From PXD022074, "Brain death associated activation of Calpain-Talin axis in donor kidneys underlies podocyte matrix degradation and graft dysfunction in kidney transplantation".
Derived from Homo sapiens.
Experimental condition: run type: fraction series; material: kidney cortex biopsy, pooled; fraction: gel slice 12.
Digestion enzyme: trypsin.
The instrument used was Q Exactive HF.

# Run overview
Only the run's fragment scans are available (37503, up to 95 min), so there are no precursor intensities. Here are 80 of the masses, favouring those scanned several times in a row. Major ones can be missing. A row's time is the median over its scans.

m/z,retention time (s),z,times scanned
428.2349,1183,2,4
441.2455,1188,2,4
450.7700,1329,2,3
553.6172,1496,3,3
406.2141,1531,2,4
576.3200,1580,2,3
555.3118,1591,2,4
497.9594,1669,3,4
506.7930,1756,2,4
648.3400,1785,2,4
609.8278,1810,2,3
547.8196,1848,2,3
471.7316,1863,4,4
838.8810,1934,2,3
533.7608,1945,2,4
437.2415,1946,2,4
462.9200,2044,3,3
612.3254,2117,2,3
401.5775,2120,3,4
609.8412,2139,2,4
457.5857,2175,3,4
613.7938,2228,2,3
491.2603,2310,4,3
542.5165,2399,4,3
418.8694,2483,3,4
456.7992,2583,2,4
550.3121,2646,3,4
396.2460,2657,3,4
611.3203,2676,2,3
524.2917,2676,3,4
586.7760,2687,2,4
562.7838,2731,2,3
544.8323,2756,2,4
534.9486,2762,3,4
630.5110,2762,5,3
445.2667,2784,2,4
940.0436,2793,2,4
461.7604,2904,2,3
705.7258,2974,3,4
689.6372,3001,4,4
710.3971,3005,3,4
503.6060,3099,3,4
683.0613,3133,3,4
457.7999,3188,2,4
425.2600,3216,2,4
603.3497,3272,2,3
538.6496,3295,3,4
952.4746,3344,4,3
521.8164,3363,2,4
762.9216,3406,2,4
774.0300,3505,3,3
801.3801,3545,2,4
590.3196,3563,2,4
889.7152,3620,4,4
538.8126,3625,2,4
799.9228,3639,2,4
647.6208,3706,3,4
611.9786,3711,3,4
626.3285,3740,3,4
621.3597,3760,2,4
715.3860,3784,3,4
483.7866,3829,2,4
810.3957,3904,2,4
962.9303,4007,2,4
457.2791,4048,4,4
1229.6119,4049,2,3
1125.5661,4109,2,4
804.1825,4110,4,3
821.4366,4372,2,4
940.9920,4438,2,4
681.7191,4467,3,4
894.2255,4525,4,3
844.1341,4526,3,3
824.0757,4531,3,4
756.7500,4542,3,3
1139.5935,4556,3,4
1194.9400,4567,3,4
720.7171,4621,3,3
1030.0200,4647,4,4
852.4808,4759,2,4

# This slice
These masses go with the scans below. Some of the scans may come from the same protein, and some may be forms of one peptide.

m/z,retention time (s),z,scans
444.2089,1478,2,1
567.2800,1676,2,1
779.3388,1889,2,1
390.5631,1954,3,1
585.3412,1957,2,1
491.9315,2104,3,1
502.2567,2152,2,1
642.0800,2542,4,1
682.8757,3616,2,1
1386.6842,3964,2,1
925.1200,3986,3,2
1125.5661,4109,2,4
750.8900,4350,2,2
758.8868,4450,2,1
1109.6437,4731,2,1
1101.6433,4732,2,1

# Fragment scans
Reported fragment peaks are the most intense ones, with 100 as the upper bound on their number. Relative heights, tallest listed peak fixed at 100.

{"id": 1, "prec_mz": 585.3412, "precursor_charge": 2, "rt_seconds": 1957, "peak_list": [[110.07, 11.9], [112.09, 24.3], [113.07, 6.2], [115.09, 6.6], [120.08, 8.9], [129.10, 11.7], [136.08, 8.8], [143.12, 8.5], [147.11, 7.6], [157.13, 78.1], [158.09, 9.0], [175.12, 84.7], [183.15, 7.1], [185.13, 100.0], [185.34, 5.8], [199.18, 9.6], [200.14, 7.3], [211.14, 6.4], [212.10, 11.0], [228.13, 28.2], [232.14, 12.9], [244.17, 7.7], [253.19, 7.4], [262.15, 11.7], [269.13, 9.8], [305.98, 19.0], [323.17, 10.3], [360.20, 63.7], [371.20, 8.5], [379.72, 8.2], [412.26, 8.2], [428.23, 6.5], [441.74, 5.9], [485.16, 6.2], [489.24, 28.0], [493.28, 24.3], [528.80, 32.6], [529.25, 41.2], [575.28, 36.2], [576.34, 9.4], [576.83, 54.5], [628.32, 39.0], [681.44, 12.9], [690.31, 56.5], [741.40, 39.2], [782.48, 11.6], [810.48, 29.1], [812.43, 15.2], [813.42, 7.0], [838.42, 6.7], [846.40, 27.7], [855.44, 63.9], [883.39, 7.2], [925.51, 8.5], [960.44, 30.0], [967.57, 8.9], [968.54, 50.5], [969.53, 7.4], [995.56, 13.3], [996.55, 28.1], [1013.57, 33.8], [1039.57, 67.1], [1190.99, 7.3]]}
Suggested sequence: IALNLREQGR
Estimated probability: 99%
Could also be: none
Fragment assignments: Imm-R-NH3 = 112.09 | a2 = 157.13 | y1-NH3 = 158.09 | y1 = 175.12 | b2 = 185.13 | LN-CO internal = 200.14 | LN internal = 228.13 | y2 = 232.14 | y5 2+ = 323.17 | y3 = 360.20 | y6-NH3 2+ = 371.20 | y6 2+ = 379.72 | b4 = 412.26 | y7-NH3 2+ = 428.23 | y4 = 489.24 | y8 2+ = 493.28 | y9 2+ = 528.80 | precursor-H2O 2+ = 576.34 | precursor-NH3 2+ = 576.83 | y5-NH3 = 628.32 | b6 = 681.44 | y6-NH3 = 741.40 | a7 = 782.48 | b7 = 810.48 | y7-NH3 = 855.44 | a9 = 967.57 | b9 = 995.56 | y9-NH3 = 1039.57

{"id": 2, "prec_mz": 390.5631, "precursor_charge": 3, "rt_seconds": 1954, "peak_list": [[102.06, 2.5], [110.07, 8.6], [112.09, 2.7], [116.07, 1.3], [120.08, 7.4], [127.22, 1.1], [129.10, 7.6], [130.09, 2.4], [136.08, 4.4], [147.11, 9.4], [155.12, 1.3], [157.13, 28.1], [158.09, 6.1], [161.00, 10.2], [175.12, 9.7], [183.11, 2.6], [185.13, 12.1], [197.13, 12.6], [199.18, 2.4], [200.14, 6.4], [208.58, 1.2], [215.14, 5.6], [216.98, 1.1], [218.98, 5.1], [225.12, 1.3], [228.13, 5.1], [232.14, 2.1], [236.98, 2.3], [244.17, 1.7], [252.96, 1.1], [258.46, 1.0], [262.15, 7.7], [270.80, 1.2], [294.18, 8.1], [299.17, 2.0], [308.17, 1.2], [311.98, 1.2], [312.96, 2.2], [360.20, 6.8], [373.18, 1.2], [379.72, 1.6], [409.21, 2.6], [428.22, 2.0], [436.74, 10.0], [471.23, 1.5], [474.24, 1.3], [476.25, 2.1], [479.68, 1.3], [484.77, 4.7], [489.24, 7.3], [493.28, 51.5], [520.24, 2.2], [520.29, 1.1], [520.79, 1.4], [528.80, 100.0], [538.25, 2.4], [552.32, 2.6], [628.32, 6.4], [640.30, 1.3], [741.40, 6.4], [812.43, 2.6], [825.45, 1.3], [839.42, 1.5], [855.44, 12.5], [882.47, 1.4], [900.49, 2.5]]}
The same neutral mass as scan 1, at another charge and at about the same time. Shared peaks include that scan's b2, y1, y2, y3, y4, y6 2+, y8 2+ and y9 2+.
Suggested sequence: IALNLREQGR
Estimated probability: 99%
Could also be: none
Fragment assignments: Imm-E = 102.06 | Imm-R-NH3 = 112.09 | a2 = 157.13 | y1-NH3 = 158.09 | y1 = 175.12 | b2 = 185.13 | LN-CO internal = 200.14 | LN internal = 228.13 | y2 = 232.14 | ALN internal = 299.17 | y3 = 360.20 | y6 2+ = 379.72 | y7-NH3 2+ = 428.22 | y7 2+ = 436.74 | y4-H2O = 471.23 | y8-NH3 2+ = 484.77 | y4 = 489.24 | y8 2+ = 493.28 | y9 2+ = 528.80 | y5-NH3 = 628.32 | y6-NH3 = 741.40 | y7-NH3 = 855.44

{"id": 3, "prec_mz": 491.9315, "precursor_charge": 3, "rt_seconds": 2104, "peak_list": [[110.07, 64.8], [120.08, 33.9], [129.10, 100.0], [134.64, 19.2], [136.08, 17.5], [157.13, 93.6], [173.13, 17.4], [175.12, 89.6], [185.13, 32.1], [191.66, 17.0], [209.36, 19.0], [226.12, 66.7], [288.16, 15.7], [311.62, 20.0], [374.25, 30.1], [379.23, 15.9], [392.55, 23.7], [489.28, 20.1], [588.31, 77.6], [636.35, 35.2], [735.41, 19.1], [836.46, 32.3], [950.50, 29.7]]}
Suggested sequence: ALNPQNTVFDAKR
Estimated probability: 99%
Could also be: none
Fragment assignments: Imm-F = 120.08 | a2 = 157.13 | y1 = 175.12 | b2 = 185.13 | PQ internal = 226.12 | y3 = 374.25 | y10 3+ = 392.55 | y4 = 489.28 | y10 2+ = 588.31 | y5 = 636.35 | y7 = 836.46 | y8 = 950.50

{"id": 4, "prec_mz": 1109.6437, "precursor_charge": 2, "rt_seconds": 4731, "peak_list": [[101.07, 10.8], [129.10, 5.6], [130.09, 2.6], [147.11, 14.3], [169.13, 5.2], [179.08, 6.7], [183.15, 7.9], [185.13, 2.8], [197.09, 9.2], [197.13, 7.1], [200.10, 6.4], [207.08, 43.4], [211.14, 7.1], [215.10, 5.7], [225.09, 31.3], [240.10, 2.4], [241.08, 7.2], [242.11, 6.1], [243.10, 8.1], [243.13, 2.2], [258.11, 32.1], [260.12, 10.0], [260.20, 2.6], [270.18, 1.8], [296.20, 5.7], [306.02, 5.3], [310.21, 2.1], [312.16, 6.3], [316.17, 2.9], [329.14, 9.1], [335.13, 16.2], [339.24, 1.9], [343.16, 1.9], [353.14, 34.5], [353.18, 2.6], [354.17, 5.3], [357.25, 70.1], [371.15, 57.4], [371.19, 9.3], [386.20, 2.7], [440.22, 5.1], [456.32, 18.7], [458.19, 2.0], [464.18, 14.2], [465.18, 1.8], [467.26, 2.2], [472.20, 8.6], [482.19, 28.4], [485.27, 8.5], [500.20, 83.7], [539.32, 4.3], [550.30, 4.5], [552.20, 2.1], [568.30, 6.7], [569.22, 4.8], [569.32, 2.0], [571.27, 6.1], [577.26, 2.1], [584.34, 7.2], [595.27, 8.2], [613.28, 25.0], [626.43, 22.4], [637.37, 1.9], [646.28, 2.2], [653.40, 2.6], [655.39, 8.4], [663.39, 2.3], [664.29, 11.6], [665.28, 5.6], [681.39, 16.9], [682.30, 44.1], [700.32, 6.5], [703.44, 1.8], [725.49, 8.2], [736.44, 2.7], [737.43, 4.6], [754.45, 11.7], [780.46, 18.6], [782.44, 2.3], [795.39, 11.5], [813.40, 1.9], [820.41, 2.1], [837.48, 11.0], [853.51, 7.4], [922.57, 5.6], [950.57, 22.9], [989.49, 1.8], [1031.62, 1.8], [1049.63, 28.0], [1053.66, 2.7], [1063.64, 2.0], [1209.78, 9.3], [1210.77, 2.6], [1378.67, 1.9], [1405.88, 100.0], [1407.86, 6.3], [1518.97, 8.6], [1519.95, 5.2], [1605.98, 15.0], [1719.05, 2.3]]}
Suggested sequence: (ac)-EAQELSLPVVGSQLVGLVPLK
Estimated probability: 90%
Could also be: none
Fragment assignments: Imm-Q = 101.07 | y1-H2O = 129.10 | y1-NH3 = 130.09 | y1 = 147.11 | PV-CO internal = 169.13 | LP-CO internal = 183.15 | PV internal = 197.13 | AQ internal = 200.10 | LP internal = 211.14 | a2 = 215.10 | b2-H2O = 225.09 | QE-H2O internal = 240.10 | b2 = 243.10 | EL internal = 243.13 | QE internal = 258.11 | y2 = 260.20 | LVG internal = 270.18 | PVV internal = 296.20 | LPV internal = 310.21 | AQE internal = 329.14 | y3-H2O = 339.24 | a3 = 343.16 | b3-H2O = 353.14 | QEL-H2O internal = 353.18 | y3 = 357.25 | b3 = 371.15 | QEL internal = 371.19 | GSQL internal = 386.20 | y4 = 456.32 | a4 = 472.20 | b4-H2O = 482.19 | b4 = 500.20 | b5-H2O = 595.27 | b5 = 613.28 | y6 = 626.43 | b6-H2O = 682.30 | b6 = 700.32 | y14 2+ = 703.44 | y7 = 725.49 | b7-H2O = 795.39 | b7 = 813.40 | y10 = 1053.66 | y12 = 1209.78 | y14 = 1405.88 | y15 = 1518.97 | y16 = 1605.98 | y17 = 1719.05

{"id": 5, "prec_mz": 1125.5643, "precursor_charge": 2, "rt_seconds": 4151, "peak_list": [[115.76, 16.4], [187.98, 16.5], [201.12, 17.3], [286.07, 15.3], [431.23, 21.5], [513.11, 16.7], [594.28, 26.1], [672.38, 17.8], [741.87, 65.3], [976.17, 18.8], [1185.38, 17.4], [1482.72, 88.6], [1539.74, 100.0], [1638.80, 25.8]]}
Suggested sequence: TVYTFVGPPEC(cam)VVEGALNAAR
Estimated probability: 90%
Could also be: none
Fragment assignments: b2 = 201.12 | y4 = 431.23 | b5-H2O = 594.28 | y7 = 672.38 | y14 2+ = 741.87 | y14 = 1482.72 | y15 = 1539.74 | y16 = 1638.80

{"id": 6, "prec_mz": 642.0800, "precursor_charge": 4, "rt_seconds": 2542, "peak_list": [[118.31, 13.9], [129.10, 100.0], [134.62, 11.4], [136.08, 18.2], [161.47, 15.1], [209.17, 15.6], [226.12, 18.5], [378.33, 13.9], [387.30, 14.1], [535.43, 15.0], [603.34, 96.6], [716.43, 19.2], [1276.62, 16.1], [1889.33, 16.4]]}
Suggested sequence: KEPPVYAAGSLEEQWYLEIVDK at M+1
Estimated probability: 60%
Could also be: none
Fragment assignments: y1-H2O = 129.10 | Imm-Y = 136.08 | y5 = 603.34 | y6 = 716.43

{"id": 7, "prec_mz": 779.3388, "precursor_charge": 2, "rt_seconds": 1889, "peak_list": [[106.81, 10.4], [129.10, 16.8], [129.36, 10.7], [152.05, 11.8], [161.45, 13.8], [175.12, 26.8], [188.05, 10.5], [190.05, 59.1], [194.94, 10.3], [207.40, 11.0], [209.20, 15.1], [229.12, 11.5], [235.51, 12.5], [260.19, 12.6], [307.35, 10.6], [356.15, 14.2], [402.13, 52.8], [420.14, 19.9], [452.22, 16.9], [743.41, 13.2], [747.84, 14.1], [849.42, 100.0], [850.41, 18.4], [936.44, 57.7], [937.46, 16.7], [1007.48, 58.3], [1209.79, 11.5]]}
Suggested sequence: (ac)-M(ox)ETMASPGKDNYR
Estimated probability: 99%
Could also be: none
Fragment assignments: y1 = 175.12 | b1 = 190.05 | b3-CH4SO = 356.15 | b3-H2O = 402.13 | b3 = 420.14 | y3 = 452.22 | y7 = 849.42 | y8 = 936.44 | y9 = 1007.48

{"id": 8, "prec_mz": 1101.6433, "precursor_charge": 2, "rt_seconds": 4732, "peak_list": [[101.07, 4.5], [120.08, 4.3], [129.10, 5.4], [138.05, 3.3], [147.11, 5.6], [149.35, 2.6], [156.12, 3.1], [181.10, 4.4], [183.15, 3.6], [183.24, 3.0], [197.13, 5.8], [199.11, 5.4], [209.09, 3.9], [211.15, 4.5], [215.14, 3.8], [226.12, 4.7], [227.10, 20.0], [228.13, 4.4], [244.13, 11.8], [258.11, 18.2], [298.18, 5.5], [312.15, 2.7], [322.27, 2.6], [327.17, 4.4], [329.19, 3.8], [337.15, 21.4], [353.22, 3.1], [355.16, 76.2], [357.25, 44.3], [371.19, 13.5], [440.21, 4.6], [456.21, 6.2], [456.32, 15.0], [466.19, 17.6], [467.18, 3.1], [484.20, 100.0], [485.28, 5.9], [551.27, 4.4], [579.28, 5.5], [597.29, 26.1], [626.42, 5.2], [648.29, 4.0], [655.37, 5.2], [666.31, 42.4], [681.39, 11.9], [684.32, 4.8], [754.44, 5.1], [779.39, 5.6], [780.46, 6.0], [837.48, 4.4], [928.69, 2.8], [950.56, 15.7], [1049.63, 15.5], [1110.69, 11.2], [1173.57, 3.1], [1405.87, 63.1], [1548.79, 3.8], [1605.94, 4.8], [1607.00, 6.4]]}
Against scan 4, this peptide measures about 16.00 Da lighter. Shared peaks include that scan's y1, y3, y4, y6 and y14. Shifted by that mass: that scan's b2 to 227.10, b3 to 355.16, b4 to 484.20, b5 to 597.29, b6 to 684.32.
Suggested sequence: (+26)-EAQELSLPVVGSQLVGLVPLK
Estimated probability: 90%
Could also be: none
Fragment assignments: Imm-Q = 101.07 | y1-H2O = 129.10 | y1 = 147.11 | LP-CO internal = 183.15 | PV internal = 197.13 | a2 = 199.11 | b2-H2O = 209.09 | LP internal = 211.15 | VGS-H2O internal = 226.12 | b2 = 227.10 | VGS internal = 244.13 | QE internal = 258.11 | SLP internal = 298.18 | a3 = 327.17 | b3-H2O = 337.15 | PVVG internal = 353.22 | b3 = 355.16 | y3 = 357.25 | QEL internal = 371.19 | a4 = 456.21 | y4 = 456.32 | b4-H2O = 466.19 | b4-NH3 = 467.18 | b4 = 484.20 | b5-H2O = 579.28 | b5 = 597.29 | y6 = 626.42 | b6-H2O = 666.31 | b6 = 684.32 | b7-H2O = 779.39 | y11 = 1110.69 | y14 = 1405.87

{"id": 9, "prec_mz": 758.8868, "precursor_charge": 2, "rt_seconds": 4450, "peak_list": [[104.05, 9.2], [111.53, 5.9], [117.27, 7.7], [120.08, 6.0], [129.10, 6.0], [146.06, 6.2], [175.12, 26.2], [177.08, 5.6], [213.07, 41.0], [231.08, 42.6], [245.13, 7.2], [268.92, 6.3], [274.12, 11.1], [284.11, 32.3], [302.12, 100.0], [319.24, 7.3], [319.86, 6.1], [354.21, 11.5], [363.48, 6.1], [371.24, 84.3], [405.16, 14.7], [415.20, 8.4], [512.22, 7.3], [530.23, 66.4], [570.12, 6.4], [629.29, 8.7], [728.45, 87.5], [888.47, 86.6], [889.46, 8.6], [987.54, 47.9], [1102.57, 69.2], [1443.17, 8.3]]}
Suggested sequence: (ac)-MGALDVC(cam)PFIPVR
Estimated probability: 75%
Could also be: none
Fragment assignments: Imm-M = 104.05 | Imm-F = 120.08 | a1 = 146.06 | y1 = 175.12 | b2-H2O = 213.07 | b2 = 231.08 | PF internal = 245.13 | a3 = 274.12 | b3-H2O = 284.11 | b3 = 302.12 | y3-NH3 = 354.21 | y3 = 371.24 | C(cam)PF internal = 405.16 | b4 = 415.20 | b5-H2O = 512.22 | b5 = 530.23 | y6 = 728.45 | y7 = 888.47 | y8 = 987.54 | y9 = 1102.57

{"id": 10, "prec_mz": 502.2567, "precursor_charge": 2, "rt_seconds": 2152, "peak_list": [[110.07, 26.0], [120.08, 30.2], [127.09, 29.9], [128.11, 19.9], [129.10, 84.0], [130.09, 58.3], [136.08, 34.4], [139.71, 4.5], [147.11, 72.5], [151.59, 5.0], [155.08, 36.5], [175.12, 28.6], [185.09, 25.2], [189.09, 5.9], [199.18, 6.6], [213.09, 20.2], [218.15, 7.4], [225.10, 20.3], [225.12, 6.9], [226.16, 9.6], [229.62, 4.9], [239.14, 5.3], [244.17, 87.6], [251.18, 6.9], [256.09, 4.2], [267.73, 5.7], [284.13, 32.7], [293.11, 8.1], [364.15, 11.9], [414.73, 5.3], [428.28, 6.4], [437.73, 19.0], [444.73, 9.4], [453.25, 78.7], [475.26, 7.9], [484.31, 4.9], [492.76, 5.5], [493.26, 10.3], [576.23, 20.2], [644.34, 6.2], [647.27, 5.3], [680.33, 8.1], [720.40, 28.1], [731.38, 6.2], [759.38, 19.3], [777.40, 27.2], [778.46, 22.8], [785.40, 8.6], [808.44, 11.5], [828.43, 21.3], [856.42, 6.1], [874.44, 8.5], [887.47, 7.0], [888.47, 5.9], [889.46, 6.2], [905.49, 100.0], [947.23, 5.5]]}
Suggested sequence: (+26)-AGEYEALPK
Estimated probability: 90%
Could also be: none
Fragment assignments: a2 = 127.09 | y1-H2O = 129.10 | y1-NH3 = 130.09 | Imm-Y = 136.08 | y1 = 147.11 | b2 = 155.08 | y2-H2O = 226.16 | y2 = 244.17 | b3 = 284.13 | YEA internal = 364.15 | y4 = 428.28 | y8-H2O 2+ = 444.73 | precursor-H2O 2+ = 493.26 | b5 = 576.23 | b6 = 647.27 | y6 = 720.40

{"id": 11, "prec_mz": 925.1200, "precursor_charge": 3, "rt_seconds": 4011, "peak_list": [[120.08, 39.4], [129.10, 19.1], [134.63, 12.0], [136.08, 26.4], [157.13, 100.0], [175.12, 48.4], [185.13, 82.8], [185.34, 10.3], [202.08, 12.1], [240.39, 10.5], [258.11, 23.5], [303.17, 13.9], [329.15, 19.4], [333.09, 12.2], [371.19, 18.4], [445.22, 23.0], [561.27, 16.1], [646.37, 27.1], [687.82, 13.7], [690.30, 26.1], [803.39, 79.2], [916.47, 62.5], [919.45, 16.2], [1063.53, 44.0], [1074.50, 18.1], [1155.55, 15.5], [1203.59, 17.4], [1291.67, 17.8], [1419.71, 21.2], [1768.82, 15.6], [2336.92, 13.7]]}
Suggested sequence: ALLDAAAFYC(cam)EKEN(deam)LFILEEEQR
Estimated probability: 85%
Could also be: none
Fragment assignments: Imm-F = 120.08 | Imm-Y = 136.08 | a2 = 157.13 | y1 = 175.12 | b2 = 185.13 | EQ internal = 258.11 | y2 = 303.17 | DAAA internal = 329.15 | LDAA internal = 371.19 | y4 = 561.27 | y5 = 690.30 | y6 = 803.39 | y7 = 916.47 | y14 2+ = 919.45 | y8 = 1063.53 | y16 2+ = 1074.50 | y10 = 1291.67

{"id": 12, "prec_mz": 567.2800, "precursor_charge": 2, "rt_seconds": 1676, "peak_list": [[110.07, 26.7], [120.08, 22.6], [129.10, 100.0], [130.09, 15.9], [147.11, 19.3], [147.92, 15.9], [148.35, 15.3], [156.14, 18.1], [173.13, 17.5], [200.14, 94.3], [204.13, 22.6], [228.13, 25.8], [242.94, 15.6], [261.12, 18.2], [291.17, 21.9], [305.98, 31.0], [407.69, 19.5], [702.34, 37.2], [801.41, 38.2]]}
Suggested sequence: unidentified

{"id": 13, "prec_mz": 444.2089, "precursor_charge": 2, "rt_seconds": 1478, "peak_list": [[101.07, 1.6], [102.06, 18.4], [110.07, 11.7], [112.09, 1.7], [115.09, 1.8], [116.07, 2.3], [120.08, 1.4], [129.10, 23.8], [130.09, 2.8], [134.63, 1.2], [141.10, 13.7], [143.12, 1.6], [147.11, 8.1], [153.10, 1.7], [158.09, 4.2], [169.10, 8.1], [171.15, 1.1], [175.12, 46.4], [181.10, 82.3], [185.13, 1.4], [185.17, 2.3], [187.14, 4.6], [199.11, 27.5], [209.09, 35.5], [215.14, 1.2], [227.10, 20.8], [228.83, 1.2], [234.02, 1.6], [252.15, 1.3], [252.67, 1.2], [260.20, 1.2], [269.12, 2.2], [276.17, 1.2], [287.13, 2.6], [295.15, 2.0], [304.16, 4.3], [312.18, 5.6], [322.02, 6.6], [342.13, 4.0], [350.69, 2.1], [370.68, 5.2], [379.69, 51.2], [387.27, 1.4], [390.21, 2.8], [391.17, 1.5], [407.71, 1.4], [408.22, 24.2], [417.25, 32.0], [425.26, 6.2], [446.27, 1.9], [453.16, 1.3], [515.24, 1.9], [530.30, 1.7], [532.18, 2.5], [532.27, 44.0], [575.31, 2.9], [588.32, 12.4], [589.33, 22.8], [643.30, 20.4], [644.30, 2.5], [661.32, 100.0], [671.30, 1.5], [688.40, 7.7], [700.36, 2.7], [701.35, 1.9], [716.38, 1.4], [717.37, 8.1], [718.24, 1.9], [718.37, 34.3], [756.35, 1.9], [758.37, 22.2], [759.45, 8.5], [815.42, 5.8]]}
Suggested sequence: EPEEVER
Estimated probability: 98%
Could also be: none
Fragment assignments: a1 = 102.06 | Imm-R-NH3 = 112.09 | y1-NH3 = 158.09 | y1 = 175.12 | a2 = 199.11 | b2-H2O = 209.09 | b2 = 227.10 | y2-NH3 = 287.13 | y2 = 304.16 | y6-H2O 2+ = 370.68 | y6 2+ = 379.69 | y4-NH3 = 515.24 | y4 = 532.27 | y5-H2O = 643.30 | y5 = 661.32 | y6 = 758.37

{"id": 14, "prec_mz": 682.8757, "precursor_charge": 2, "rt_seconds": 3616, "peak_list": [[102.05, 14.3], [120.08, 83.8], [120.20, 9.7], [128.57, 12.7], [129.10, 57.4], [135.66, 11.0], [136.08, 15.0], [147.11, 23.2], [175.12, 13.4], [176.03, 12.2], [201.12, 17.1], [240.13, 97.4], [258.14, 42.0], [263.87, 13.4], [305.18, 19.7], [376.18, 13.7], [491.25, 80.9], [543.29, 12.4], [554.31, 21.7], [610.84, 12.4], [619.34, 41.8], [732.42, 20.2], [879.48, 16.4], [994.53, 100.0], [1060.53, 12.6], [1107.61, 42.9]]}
Suggested sequence: GSLLDFLKGETGK
Estimated probability: 99%
Could also be: none
Fragment assignments: Imm-E = 102.05 | Imm-F = 120.08 | y1-H2O = 129.10 | y1 = 147.11 | SL internal = 201.12 | b3-H2O = 240.13 | b3 = 258.14 | y3 = 305.18 | LDF internal = 376.18 | y5 = 491.25 | y10 2+ = 554.31 | y11 2+ = 610.84 | y6 = 619.34 | y7 = 732.42 | y8 = 879.48 | y9 = 994.53 | y10 = 1107.61

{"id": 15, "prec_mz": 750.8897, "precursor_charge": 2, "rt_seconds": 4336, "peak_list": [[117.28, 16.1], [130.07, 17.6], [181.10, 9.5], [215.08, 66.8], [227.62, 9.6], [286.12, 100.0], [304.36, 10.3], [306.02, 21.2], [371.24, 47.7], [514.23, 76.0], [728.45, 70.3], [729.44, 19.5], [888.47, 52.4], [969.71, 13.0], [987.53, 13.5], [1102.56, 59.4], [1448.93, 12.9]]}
Suggested sequence: (+26)-MGALDVC(cam)PFIPVR
Estimated probability: 90%
Could also be: none
Fragment assignments: a1 = 130.07 | b2 = 215.08 | b3 = 286.12 | y3 = 371.24 | b5 = 514.23 | y6 = 728.45 | y7 = 888.47 | y8 = 987.53 | y9 = 1102.56

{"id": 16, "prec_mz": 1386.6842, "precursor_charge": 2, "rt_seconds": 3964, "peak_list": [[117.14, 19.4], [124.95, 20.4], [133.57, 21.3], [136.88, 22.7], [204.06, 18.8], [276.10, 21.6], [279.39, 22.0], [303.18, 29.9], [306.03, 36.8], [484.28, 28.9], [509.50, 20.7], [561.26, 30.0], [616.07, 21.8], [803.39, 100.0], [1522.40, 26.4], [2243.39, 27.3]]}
Compared with scan 11, the neutral mass is about 0.98 Da lighter. Recurring here: scan 11's y2, y4 and y6.
Suggested sequence: ALLDAAAFYC(cam)EKENLFILEEEQR
Estimated probability: 60%
Could also be: none
Fragment assignments: y2 = 303.18 | b5 = 484.28 | y4 = 561.26 | y6 = 803.39

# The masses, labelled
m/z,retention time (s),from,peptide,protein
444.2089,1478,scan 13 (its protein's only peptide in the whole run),EPEEVER,ZNF541 (rests on one peptide)
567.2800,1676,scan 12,unknown,-
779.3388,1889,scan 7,(ac)-M(ox)ETMASPGKDNYR,KPNA6
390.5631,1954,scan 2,IALNLREQGR,FTCD
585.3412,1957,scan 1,IALNLREQGR,FTCD
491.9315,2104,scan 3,ALNPQNTVFDAKR,HSPA1A
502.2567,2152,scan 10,(+26)-AGEYEALPK,FTCD
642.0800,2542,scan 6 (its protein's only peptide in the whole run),KEPPVYAAGSLEEQWYLEIVDK at M+1 (uncertain),"ZNF512, if the peptide is right (rests on one peptide)"
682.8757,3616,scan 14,GSLLDFLKGETGK,SRC
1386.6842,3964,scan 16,ALLDAAAFYC(cam)EKENLFILEEEQR (uncertain),"FTCD, if the peptide is right"
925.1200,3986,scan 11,ALLDAAAFYC(cam)EKEN(deam)LFILEEEQR,FTCD
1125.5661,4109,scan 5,TVYTFVGPPEC(cam)VVEGALNAAR,FTCD
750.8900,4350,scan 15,(+26)-MGALDVC(cam)PFIPVR,FTCD
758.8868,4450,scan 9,(ac)-MGALDVC(cam)PFIPVR (uncertain),"FTCD, if the peptide is right"
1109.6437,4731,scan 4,(ac)-EAQELSLPVVGSQLVGLVPLK,FTCD
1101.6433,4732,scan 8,(+26)-EAQELSLPVVGSQLVGLVPLK,FTCD

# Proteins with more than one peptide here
- Scans 1, 2, 4, 5, 8, 10, 11 and 15: 6 peptides of Formimidoyltransferase-cyclodeaminase (FTCD, O95954). These scans cover residues 47-67, 85-97, 143-151, 199-208 and 256-299 of its 541 residues. Scans 9 and 16 may belong here too.